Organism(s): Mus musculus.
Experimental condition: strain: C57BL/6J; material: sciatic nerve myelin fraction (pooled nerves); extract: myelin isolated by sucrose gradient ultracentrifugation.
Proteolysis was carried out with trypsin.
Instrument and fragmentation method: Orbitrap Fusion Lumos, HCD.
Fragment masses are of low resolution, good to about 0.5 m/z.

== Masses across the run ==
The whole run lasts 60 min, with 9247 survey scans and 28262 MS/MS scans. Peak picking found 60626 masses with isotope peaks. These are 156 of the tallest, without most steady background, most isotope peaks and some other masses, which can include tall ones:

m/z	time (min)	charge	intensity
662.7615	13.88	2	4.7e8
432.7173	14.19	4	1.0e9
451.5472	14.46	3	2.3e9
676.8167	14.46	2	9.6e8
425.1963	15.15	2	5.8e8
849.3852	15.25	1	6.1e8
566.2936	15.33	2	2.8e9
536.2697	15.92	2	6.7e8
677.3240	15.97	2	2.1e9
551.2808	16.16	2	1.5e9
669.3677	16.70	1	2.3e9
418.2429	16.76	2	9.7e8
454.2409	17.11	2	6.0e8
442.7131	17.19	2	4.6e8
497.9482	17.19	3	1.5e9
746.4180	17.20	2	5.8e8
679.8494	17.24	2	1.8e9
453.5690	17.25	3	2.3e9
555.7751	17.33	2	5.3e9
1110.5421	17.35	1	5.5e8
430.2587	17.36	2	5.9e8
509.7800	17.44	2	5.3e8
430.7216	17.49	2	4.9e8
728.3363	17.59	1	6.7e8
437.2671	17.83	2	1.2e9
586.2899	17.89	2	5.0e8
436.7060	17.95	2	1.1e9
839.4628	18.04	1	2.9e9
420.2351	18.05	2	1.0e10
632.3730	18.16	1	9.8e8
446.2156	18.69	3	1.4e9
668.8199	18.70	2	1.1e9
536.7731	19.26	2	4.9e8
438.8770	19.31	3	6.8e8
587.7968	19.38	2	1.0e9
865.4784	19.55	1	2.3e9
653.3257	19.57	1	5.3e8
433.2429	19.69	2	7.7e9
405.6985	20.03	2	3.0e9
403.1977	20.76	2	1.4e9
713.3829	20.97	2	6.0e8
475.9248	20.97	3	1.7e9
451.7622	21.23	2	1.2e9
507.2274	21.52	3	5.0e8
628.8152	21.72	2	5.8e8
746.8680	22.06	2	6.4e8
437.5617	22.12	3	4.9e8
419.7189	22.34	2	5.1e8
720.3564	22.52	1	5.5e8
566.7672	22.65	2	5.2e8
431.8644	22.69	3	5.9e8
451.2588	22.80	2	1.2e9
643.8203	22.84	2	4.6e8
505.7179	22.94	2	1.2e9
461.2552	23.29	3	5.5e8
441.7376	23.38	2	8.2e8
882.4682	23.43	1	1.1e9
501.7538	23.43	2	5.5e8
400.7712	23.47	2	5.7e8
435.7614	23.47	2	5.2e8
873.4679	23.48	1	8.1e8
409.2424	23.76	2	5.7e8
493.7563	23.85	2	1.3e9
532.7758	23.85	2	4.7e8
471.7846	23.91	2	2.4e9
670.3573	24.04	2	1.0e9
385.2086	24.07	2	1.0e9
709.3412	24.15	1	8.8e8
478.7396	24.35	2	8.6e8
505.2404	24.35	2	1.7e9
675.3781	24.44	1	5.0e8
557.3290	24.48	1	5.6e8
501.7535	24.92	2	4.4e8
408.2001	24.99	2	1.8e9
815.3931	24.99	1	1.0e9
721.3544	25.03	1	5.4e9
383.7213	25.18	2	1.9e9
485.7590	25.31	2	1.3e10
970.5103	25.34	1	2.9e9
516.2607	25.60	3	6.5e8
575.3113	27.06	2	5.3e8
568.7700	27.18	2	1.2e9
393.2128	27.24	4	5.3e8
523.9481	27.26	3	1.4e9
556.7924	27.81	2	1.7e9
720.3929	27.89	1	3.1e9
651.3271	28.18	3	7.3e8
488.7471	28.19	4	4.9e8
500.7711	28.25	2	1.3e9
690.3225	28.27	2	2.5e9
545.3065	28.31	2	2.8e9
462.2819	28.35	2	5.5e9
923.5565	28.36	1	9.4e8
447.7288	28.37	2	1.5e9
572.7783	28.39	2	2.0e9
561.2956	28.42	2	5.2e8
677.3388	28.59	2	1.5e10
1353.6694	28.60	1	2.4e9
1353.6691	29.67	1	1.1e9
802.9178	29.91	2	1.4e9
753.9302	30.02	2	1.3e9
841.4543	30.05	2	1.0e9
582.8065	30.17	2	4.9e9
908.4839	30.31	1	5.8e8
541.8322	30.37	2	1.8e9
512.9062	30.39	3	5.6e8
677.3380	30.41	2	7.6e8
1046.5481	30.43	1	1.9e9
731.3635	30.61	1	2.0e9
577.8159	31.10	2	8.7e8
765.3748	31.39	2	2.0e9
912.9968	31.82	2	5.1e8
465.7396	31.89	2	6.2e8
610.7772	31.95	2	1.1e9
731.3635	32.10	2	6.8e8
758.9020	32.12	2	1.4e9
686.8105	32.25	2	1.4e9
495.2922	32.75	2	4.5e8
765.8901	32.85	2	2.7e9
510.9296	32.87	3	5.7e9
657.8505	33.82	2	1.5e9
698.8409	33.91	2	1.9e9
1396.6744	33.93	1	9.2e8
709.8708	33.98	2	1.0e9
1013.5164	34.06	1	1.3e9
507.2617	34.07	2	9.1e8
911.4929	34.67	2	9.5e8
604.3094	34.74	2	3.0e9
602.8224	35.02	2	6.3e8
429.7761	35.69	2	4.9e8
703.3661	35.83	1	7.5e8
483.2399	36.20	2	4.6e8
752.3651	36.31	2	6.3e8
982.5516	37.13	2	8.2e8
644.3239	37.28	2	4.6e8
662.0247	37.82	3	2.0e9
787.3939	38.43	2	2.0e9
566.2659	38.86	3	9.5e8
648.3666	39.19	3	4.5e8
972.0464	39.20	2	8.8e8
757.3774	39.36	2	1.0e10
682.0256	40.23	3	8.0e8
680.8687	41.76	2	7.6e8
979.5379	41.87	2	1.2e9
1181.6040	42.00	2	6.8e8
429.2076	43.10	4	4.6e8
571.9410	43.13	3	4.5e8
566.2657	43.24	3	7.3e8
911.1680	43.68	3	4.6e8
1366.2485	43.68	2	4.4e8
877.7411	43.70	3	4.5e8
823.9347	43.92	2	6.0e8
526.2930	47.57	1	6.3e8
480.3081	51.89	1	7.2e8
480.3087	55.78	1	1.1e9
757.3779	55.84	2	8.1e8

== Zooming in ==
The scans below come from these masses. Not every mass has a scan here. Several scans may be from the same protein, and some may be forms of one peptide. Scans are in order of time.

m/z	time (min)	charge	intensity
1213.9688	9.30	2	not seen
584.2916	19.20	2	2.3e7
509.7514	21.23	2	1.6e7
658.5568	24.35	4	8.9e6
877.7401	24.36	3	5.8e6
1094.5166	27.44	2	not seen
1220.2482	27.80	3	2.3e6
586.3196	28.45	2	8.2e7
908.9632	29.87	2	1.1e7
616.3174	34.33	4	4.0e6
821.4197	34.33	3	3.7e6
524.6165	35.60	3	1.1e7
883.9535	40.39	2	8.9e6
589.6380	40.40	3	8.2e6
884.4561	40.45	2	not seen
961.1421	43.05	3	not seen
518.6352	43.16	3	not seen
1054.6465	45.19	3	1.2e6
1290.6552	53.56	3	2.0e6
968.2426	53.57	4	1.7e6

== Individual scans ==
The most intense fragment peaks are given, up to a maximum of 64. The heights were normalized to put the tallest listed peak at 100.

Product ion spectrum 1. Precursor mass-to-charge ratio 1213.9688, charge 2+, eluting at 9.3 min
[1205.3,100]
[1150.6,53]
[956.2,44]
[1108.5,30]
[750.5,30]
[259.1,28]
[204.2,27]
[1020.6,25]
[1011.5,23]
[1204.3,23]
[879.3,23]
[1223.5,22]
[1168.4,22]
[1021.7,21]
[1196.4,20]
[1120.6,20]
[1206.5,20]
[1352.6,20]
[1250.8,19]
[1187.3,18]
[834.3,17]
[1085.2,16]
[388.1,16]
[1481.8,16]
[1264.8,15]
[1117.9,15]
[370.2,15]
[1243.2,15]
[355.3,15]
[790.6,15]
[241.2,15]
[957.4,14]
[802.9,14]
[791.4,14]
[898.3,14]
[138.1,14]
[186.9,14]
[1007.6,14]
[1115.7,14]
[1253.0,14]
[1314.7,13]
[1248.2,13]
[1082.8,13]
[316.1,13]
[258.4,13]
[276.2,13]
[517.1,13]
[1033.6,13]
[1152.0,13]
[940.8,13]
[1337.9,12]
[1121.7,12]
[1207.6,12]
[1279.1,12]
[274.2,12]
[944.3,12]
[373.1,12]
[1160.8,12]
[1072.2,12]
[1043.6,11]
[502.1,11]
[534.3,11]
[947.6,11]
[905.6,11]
Interpreted peaks: 241.2 is b2-18, 259.1 is b2, 276.2 is y2, 370.2 is b3-18, 388.1 is b3, 517.1 is b4, 534.3 is y4, 750.5 is y6, 834.3 is y14(2+), 879.3 is y7, 956.2 is y17(2+), 1007.6 is y8, 1020.6 is y18(2+), 1085.2 is y19(2+), 1108.5 is y9, 1204.3 is b11, 1205.3 is precursor-18(2+), 1206.5 is y10-17, 1207.6 is y10-17 M+1, 1223.5 is y10, 1352.6 is y11, 1481.8 is y12
Peptide: EEEEGGEGEEEDTKESEEEEK
Confidence: confident

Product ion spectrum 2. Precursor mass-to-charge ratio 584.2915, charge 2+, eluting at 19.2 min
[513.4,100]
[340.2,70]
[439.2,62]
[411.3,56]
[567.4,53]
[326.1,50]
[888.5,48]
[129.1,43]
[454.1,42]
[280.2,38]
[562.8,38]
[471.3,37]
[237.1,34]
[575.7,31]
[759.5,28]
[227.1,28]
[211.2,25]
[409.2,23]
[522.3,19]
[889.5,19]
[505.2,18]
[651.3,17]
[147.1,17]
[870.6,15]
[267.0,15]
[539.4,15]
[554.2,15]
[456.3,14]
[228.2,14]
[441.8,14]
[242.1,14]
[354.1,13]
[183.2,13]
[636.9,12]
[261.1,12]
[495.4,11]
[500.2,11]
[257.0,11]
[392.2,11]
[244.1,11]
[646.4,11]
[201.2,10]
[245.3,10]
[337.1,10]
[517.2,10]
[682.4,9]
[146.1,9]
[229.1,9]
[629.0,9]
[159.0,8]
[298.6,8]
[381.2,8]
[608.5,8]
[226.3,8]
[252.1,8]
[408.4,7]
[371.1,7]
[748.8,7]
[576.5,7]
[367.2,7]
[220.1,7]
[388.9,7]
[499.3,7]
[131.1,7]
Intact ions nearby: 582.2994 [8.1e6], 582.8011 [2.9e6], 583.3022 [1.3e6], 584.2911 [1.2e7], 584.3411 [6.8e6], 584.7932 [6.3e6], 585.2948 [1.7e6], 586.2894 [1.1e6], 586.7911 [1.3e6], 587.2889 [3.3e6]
Interpreted peaks: 129.1 is y1-18, 147.1 is y1, 252.1 is a2, 261.1 is y2, 280.2 is b2, 381.2 is a3, 409.2 is b3, 499.3 is y4-18, 513.4 is y8(2+), 517.2 is y4, 522.3 is b4, 575.7 is precursor-18(2+), 646.4 is y5, 651.3 is b5, 759.5 is y6, 888.5 is y7, 889.5 is y7 M+1
Peptide: [+43.0058]-VHELEQQNK
Confidence: fairly confident

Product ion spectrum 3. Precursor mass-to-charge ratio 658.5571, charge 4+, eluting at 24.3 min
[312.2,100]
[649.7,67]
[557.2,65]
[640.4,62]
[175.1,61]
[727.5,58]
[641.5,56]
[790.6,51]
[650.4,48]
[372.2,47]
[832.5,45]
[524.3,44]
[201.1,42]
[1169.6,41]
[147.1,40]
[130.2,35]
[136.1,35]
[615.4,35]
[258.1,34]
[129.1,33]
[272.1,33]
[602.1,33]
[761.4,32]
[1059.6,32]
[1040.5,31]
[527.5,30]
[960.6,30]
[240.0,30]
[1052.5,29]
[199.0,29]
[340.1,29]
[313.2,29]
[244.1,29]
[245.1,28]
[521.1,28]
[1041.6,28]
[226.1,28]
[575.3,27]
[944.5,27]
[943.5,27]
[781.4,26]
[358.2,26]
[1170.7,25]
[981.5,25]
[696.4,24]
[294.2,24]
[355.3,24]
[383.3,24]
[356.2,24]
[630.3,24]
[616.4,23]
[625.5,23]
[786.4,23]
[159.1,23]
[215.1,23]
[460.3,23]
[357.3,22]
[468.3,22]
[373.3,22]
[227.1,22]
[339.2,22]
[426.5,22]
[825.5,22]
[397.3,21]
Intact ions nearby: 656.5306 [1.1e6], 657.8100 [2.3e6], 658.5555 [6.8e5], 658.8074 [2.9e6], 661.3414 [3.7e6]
Interpreted peaks: 159.1 is W immonium, 175.1 is y1, 294.2 is y2-18, 312.2 is y2, 524.3 is y4, 527.5 is y15(3+), 575.3 is b10(2+), 696.4 is y6, 727.5 is y21(3+), 781.4 is b6 or y15-18(2+), 790.6 is y15(2+), 825.5 is y7, 981.5 is b8, 1040.5 is y10, 1052.5 is b9, 1169.6 is y11, 1170.7 is y11 M+1
Peptide: WQHEEAAEAPTLVEGSAEATPDHR
Confidence: confident

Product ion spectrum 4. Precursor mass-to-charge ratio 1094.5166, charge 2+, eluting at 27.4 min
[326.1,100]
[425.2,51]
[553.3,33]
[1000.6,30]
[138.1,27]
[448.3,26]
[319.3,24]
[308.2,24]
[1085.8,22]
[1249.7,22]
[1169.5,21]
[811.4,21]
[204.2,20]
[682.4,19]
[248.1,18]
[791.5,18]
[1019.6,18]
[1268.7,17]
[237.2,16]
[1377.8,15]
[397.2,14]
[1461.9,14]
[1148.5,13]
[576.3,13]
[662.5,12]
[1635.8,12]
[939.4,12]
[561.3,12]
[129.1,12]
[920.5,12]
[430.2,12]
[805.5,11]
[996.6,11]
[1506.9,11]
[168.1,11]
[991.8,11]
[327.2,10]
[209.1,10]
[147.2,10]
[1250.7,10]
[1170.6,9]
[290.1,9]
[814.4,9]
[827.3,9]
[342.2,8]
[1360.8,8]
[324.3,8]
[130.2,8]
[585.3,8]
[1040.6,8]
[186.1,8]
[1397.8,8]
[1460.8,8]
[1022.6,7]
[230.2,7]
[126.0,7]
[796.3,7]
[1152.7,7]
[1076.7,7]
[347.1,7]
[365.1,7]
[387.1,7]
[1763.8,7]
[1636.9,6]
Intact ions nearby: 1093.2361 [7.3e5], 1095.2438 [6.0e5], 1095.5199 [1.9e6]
Interpreted peaks: 129.1 is y1-18, 147.2 is y1, 230.2 is y2-18, 248.1 is y2, 308.2 is b3-18, 319.3 is y3, 326.1 is b3, 397.2 is a4, 425.2 is b4, 430.2 is y4-18, 448.3 is y4, 553.3 is b5, 561.3 is y5, 585.3 is b10(2+), 662.5 is y6, 682.4 is b6, 791.5 is y7, 811.4 is b7, 814.4 is b14(2+), 920.5 is y8, 939.4 is b8, 1000.6 is y17(2+), 1019.6 is y9, 1022.6 is b9-18, 1040.6 is b9, 1085.8 is precursor-18(2+), 1148.5 is y10, 1152.7 is b10-17, 1169.5 is b10, 1170.6 is b10 M+1, 1249.7 is y11, 1250.7 is y11 M+1, 1268.7 is b11, 1360.8 is y12-17, 1377.8 is y12, 1397.8 is b12, 1506.9 is y13, 1635.8 is y14, 1636.9 is y14 M+1, 1763.8 is y15
Peptide: TSHVQEEQTEVEETIEATK
Confidence: confident

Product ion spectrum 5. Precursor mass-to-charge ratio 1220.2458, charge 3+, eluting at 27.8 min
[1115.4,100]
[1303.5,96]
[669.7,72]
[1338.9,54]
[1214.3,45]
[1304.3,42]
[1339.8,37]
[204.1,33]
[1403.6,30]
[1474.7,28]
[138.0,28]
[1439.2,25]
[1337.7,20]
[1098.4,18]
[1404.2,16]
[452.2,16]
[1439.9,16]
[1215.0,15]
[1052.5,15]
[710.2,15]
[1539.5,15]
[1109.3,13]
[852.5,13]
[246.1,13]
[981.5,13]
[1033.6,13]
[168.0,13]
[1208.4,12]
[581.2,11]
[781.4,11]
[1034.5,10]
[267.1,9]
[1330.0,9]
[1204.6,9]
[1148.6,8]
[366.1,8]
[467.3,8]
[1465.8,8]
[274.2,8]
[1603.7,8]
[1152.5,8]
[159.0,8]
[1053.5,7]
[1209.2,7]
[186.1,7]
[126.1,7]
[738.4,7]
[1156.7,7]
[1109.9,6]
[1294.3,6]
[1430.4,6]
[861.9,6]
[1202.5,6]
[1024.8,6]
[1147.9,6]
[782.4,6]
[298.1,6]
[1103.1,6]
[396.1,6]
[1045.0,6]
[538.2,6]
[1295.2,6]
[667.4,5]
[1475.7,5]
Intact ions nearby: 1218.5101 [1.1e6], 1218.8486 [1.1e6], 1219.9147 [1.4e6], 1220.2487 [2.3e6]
Interpreted peaks: 246.1 is y2, 298.1 is b2-17, 452.2 is b3, 581.2 is b4, 710.2 is b5, 781.4 is b6, 782.4 is b6 M+1, 852.5 is b7, 861.9 is y15(2+), 981.5 is b8, 1052.5 is b9, 1053.5 is b9 M+1, 1098.4 is y20(2+), 1103.1 is b21(2+), 1115.4 is y31(3+), 1204.6 is y22(2+), 1214.3 is precursor-18(3+), 1303.5 is y24(2+), 1338.9 is y11 or y25(2+), 1403.6 is y26(2+), 1430.4 is y27-18(2+), 1439.2 is y27(2+), 1465.8 is y28-18(2+), 1474.7 is y28(2+), 1539.5 is y29(2+), 1603.7 is y30(2+)
Peptide: WQHEEAAEAPTLVEGSAEATPDHRN[+0.9840]EELLAEAR with an M+1 precursor
Confidence: fairly confident

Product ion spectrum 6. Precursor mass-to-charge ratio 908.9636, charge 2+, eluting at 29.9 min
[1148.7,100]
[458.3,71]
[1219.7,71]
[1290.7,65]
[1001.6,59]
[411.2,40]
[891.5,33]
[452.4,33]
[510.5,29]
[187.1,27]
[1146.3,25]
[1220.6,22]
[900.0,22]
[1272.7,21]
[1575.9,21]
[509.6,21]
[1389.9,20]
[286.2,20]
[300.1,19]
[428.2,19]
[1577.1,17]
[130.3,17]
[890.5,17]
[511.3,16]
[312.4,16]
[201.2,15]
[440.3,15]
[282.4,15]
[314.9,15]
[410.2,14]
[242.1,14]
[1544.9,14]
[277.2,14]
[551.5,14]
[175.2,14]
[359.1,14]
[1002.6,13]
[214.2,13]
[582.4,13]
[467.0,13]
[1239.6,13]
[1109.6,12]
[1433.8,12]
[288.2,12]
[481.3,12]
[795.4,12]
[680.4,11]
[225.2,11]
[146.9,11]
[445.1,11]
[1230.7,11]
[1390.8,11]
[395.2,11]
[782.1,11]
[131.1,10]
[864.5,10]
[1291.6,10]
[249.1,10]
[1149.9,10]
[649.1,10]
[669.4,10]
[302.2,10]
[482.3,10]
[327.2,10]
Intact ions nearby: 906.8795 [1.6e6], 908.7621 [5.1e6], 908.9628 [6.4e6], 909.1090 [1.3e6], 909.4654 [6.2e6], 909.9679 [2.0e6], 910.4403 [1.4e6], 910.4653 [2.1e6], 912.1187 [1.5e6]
Interpreted peaks: 175.2 is y1, 214.2 is a2, 225.2 is b2-17, 242.1 is b2, 282.4 is b3-17, 410.2 is b4-18, 411.2 is b4-17, 428.2 is b4, 440.3 is y4-18, 458.3 is y4, 510.5 is b5-17, 669.4 is b7, 900.0 is precursor-18(2+), 1001.6 is y10, 1002.6 is y10 M+1, 1148.7 is y11, 1219.7 is y12, 1220.6 is y12 M+1, 1230.7 is b13, 1272.7 is y13-18, 1290.7 is y13, 1291.6 is y13 M+1, 1389.9 is y14, 1390.8 is y14 M+1, 1575.9 is y16
Peptide: QLGEVAAFGGSNVEPSVR
Confidence: confident

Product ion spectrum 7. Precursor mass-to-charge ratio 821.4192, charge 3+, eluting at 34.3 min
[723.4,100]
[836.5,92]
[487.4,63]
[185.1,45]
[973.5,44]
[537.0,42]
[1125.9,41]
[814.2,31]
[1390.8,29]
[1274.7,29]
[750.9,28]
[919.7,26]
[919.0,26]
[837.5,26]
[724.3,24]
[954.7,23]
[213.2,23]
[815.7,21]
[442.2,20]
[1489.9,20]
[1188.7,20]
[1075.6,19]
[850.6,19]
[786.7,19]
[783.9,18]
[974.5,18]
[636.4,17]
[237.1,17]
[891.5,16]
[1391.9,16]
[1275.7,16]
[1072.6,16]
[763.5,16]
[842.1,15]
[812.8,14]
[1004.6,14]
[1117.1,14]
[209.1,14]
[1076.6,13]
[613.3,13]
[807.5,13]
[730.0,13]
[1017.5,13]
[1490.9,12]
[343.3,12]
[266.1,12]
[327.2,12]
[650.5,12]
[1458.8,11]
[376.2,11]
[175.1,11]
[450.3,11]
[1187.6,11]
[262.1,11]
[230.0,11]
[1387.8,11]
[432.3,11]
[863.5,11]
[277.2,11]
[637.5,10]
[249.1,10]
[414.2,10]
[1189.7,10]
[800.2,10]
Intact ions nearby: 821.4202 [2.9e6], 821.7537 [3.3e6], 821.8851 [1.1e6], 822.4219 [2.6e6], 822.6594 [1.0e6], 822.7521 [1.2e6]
Interpreted peaks: 175.1 is y1, 185.1 is a2, 213.2 is b2, 262.1 is y2, 327.2 is b3, 376.2 is y3, 442.2 is b4, 537.0 is y9(2+), 613.3 is y16(3+), 636.4 is y5, 723.4 is y6, 724.3 is y6 M+1, 730.0 is y13(2+), 750.9 is y20(3+), 763.5 is b7, 783.9 is y21(3+), 786.7 is y14(2+), 814.2 is b15(2+), 815.7 is precursor-18(3+), 836.5 is y7, 837.5 is y7 M+1, 850.6 is y15(2+), 891.5 is b8, 919.0 is y16(2+), 954.7 is y17(2+), 973.5 is y8, 974.5 is y8 M+1, 1004.6 is b9, 1072.6 is y9, 1075.6 is b10, 1076.6 is b10 M+1, 1125.9 is y20(2+), 1187.6 is y10, 1188.7 is b11, 1189.7 is b11 M+1, 1274.7 is y11, 1387.8 is y12, 1390.8 is b13, 1391.9 is b13 M+1, 1458.8 is y13, 1489.9 is b14, 1490.9 is b14 M+1
Peptide: LVNDLAHQLAISDVHLSMENSR
Confidence: confident

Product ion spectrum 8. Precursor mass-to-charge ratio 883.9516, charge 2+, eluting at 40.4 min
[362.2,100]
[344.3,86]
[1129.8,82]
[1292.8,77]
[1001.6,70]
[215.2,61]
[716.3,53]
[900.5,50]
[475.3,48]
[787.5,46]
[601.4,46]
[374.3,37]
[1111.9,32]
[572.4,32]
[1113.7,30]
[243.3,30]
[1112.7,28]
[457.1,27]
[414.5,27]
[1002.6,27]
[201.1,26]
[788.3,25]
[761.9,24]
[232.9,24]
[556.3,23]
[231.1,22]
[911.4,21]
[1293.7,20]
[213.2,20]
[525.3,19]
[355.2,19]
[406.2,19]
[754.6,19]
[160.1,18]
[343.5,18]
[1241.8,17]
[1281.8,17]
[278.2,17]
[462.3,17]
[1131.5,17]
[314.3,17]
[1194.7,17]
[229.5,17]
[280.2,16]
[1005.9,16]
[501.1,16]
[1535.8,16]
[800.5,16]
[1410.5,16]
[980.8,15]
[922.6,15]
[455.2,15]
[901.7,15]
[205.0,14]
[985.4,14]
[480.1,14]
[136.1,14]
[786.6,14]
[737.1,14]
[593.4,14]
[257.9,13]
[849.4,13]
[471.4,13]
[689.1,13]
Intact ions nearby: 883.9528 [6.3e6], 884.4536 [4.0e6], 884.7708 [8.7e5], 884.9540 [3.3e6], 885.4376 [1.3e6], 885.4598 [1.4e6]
Interpreted peaks: 136.1 is Y immonium, 205.0 is a2, 215.2 is b2-18, 243.3 is y2-17, 344.3 is b3-18, 362.2 is b3, 374.3 is y3, 471.4 is y4-17, 475.3 is b4, 601.4 is y5, 716.3 is y6, 787.5 is y7, 788.3 is y7 M+1, 849.4 is b7-18, 900.5 is y8, 1001.6 is y9, 1002.6 is y9 M+1, 1129.8 is y10, 1292.8 is y11, 1293.7 is y11 M+1
Peptide: MTELYQTLADLNNIK
Confidence: confident

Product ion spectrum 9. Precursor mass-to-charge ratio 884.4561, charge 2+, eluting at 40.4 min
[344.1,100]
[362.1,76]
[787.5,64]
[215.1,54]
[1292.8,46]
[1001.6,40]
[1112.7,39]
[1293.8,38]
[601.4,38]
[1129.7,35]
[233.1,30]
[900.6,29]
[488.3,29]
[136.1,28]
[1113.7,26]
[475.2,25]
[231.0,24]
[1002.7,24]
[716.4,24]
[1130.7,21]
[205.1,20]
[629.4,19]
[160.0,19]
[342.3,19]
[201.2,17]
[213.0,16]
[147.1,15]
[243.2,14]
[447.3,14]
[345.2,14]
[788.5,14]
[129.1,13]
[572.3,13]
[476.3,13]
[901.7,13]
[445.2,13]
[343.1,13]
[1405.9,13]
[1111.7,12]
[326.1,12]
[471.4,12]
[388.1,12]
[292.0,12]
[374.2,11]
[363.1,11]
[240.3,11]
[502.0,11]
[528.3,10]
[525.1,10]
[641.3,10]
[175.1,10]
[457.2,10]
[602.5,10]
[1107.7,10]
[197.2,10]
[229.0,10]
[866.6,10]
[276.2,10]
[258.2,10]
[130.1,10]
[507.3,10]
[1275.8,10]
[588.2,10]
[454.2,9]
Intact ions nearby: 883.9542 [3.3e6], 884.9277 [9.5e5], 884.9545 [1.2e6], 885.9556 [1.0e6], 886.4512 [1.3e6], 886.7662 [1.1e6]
Interpreted peaks: 129.1 is y1-18, 136.1 is Y immonium, 147.1 is y1, 205.1 is a2, 215.1 is b2-18, 233.1 is b2, 243.2 is y2-17, 344.1 is b3-18, 362.1 is b3, 363.1 is b3 M+1, 374.2 is y3, 447.3 is a4, 457.2 is b4-18, 475.2 is b4, 488.3 is y4, 601.4 is y5, 602.5 is y5 M+1, 716.4 is y6, 787.5 is y7, 788.5 is y7 M+1, 900.6 is y8, 901.7 is y8 M+1, 1001.6 is y9, 1002.7 is y9 M+1, 1129.7 is y10, 1130.7 is y10 M+1, 1292.8 is y11, 1293.8 is y11 M+1, 1405.9 is y12
Peptide: MTELYQTLADLNNIK with an M+1 precursor
Confidence: confident

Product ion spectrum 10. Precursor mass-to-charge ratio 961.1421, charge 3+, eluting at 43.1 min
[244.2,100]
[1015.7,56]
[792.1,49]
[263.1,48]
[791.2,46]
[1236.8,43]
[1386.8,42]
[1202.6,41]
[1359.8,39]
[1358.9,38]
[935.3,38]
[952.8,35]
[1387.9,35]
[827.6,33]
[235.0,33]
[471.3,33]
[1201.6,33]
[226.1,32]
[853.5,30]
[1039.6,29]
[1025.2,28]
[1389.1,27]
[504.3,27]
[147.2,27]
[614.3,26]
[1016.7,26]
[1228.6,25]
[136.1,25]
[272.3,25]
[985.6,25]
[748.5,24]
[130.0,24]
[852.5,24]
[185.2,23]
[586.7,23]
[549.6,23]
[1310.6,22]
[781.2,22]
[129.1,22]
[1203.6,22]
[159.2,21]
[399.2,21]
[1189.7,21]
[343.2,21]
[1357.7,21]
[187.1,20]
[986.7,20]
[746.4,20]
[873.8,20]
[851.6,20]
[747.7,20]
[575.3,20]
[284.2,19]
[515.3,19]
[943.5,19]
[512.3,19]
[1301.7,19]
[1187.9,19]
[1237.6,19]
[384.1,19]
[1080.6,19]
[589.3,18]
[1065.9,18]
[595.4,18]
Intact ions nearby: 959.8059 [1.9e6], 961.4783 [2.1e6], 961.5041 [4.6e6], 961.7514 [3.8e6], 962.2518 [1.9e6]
Interpreted peaks: 129.1 is y1-18, 136.1 is Y immonium, 147.2 is y1, 159.2 is W immonium, 226.1 is y2-18, 235.0 is a2, 244.2 is y2, 263.1 is b2, 504.3 is y4, 589.3 is y15(3+), 748.5 is y12(2+), 791.2 is b14(2+), 853.5 is y7, 1189.7 is b20(2+), 1202.6 is y9, 1203.6 is y9 M+1, 1236.8 is y21(2+), 1301.7 is y10, 1310.6 is y22(2+) or b22-18(2+), 1386.8 is b12, 1387.9 is b12 M+1
Peptide: FDFPDELRPAVVHGVWYFN[+0.9840]SPYPK
Confidence: tentative
Competing matches: FDFPDELRPAVVHGVWYFNSPYPK with an M+1 precursor (doubtful); FDFPDELR[+0.9840]PAVVHGVWYFNSPYPK (doubtful)

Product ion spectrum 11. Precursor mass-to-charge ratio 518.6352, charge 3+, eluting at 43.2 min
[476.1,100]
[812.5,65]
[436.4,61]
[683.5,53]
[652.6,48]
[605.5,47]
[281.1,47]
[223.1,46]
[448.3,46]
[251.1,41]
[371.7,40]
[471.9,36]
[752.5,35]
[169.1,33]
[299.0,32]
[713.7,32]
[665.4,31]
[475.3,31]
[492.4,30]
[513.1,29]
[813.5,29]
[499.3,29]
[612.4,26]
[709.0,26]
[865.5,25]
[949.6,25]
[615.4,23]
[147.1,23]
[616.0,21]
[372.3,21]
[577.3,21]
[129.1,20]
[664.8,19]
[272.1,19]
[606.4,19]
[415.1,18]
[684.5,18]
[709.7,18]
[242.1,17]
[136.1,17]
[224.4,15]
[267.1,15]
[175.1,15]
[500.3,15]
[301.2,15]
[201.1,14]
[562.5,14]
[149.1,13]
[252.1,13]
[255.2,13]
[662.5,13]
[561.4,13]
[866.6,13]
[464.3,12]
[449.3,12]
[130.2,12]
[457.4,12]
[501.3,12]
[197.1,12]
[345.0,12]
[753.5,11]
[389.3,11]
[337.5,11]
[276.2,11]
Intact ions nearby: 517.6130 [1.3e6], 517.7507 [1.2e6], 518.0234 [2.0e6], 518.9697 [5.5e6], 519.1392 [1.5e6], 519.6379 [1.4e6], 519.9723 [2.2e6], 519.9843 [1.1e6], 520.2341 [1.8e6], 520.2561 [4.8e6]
Interpreted peaks: 175.1 is y1, 223.1 is a2, 251.1 is b2, 255.2 is y2-17, 272.1 is y2, 371.7 is b7(2+), 436.4 is b8(2+), 471.9 is b9(2+), 475.3 is y8(2+), 492.4 is b5, 499.3 is y4, 605.5 is b6, 606.4 is b6 M+1, 612.4 is y5, 652.6 is y12(2+), 665.4 is y6-18, 683.5 is y6, 684.5 is y6 M+1, 709.0 is y13(2+), 812.5 is y7, 813.5 is y7 M+1, 949.6 is y8
Peptide: HLGALLHEAIQVPR
Confidence: confident

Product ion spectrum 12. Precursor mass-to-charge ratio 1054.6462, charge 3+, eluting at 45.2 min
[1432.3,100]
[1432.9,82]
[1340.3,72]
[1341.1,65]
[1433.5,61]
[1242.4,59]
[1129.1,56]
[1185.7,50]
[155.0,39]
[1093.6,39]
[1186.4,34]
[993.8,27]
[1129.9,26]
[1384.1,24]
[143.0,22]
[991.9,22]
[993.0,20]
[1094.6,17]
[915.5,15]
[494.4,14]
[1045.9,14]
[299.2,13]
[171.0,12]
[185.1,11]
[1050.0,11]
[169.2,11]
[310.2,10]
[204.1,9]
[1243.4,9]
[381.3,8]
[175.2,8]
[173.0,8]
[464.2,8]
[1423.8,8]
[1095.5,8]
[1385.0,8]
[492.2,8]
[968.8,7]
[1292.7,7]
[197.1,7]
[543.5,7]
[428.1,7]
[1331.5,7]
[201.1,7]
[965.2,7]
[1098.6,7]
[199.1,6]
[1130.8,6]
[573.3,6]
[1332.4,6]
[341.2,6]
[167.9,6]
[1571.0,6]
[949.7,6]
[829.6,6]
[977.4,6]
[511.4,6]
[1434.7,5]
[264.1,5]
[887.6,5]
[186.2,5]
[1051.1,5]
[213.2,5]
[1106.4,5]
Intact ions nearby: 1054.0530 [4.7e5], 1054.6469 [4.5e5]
Interpreted peaks: 143.0 is a2, 171.0 is b2, 175.2 is y1, 299.2 is b3, 543.5 is y4, 887.6 is b9-18, 915.5 is b19(2+) or y17(2+), 977.4 is y8, 1050.0 is y20(2+), 1093.6 is y21(2+), 1129.1 is y22(2+), 1185.7 is y23(2+), 1340.3 is y26(2+), 1432.3 is y28(2+)
Peptide: GIQPSPVLLASLGVGLLTLLGLALGTYLVRR with an M+1 precursor
Confidence: fairly confident

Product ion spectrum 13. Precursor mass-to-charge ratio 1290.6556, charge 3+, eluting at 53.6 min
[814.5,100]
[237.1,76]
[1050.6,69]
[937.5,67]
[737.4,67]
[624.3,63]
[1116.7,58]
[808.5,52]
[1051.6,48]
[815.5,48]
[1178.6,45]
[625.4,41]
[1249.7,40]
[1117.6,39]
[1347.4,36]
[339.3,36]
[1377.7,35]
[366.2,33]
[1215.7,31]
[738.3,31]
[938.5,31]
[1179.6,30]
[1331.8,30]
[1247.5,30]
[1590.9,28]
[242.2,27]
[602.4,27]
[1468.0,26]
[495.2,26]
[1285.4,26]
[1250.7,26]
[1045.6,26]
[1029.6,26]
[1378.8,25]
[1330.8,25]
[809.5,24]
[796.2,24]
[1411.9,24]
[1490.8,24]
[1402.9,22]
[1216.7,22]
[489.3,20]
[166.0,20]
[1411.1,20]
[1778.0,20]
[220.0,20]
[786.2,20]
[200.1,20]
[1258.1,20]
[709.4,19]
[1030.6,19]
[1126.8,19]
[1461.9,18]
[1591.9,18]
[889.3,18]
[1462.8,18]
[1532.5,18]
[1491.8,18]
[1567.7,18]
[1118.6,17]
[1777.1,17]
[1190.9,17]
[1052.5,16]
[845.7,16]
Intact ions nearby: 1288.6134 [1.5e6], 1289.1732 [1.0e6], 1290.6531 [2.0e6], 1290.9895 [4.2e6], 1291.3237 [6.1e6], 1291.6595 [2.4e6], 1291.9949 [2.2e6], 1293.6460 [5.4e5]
Interpreted peaks: 237.1 is b2, 242.2 is y2-18, 366.2 is b3, 489.3 is y5, 495.2 is b4, 602.4 is y6, 624.3 is b5, 709.4 is a6, 737.4 is b6, 738.3 is b6 M+1, 796.2 is y15(2+), 808.5 is b7, 809.5 is b7 M+1, 814.5 is y8, 815.5 is y8 M+1, 845.7 is y16(2+), 889.3 is y17(2+), 937.5 is b8, 938.5 is b8 M+1, 1029.6 is y10, 1030.6 is y10 M+1, 1050.6 is b9, 1051.6 is b9 M+1, 1116.7 is y11, 1117.6 is y11 M+1, 1126.8 is y21(2+), 1178.6 is b10, 1179.6 is b10 M+1, 1190.9 is y22(2+), 1215.7 is y12, 1216.7 is y12 M+1, 1247.5 is y23(2+), 1249.7 is b11, 1250.7 is b11 M+1, 1330.8 is y13, 1377.7 is b12 or b24(2+), 1411.1 is y26(2+), 1461.9 is y14, 1490.8 is b13, 1491.8 is b13 M+1, 1567.7 is y29(2+), 1590.9 is y15, 1591.9 is y15 M+1, 1777.1 is y17, 1778.0 is y17 M+1
Peptide: VHEEEIAELQAQIQYAQISVEMDVSSKPDLSAALK
Confidence: confident

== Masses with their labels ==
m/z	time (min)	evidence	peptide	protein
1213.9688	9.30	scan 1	EEEEGGEGEEEDTKESEEEEK	Nefl
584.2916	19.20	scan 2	[+43.0058]-VHELEQQNK	Nefl
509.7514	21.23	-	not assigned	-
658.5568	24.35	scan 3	WQHEEAAEAPTLVEGSAEATPDHR	Drp2
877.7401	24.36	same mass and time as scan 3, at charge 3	WQHEEAAEAPTLVEGSAEATPDHR	Drp2
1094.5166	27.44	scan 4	TSHVQEEQTEVEETIEATK	Nefl
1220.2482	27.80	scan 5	WQHEEAAEAPTLVEGSAEATPDHRN[+0.9840]EELLAEAR with an M+1 precursor	Drp2
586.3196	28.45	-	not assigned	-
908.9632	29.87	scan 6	QLGEVAAFGGSNVEPSVR	Drp2
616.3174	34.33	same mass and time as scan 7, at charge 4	LVNDLAHQLAISDVHLSMENSR	Drp2
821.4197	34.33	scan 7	LVNDLAHQLAISDVHLSMENSR	Drp2
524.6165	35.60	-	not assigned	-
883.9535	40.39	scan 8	MTELYQTLADLNNIK	Drp2
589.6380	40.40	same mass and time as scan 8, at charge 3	MTELYQTLADLNNIK	Drp2
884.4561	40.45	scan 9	MTELYQTLADLNNIK with an M+1 precursor	Drp2
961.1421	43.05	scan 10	FDFPDELRPAVVHGVWYFN[+0.9840]SPYPK (uncertain)	Mag, if the peptide is right
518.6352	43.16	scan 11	HLGALLHEAIQVPR	Drp2
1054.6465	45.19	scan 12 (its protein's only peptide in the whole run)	GIQPSPVLLASLGVGLLTLLGLALGTYLVRR with an M+1 precursor	Cyb5r1 (rests on one peptide)
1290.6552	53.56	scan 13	VHEEEIAELQAQIQYAQISVEMDVSSKPDLSAALK	Nefl
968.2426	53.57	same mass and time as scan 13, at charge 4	VHEEEIAELQAQIQYAQISVEMDVSSKPDLSAALK	Nefl

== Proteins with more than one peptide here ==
- Scans 1, 2, 4 and 13: 4 peptides of Neurofilament light polypeptide (Nefl, P08551). These scans cover residues 108-116, 226-260, 445-463 and 508-528 of its 543 residues.
- Scans 3, 5, 6, 7, 8, 9 and 11: 6 peptides of Dystrophin-related protein 2 (Drp2, Q05AA6). These scans cover residues 291-312, 385-399, 530-561 and 808-840 of its 957 residues.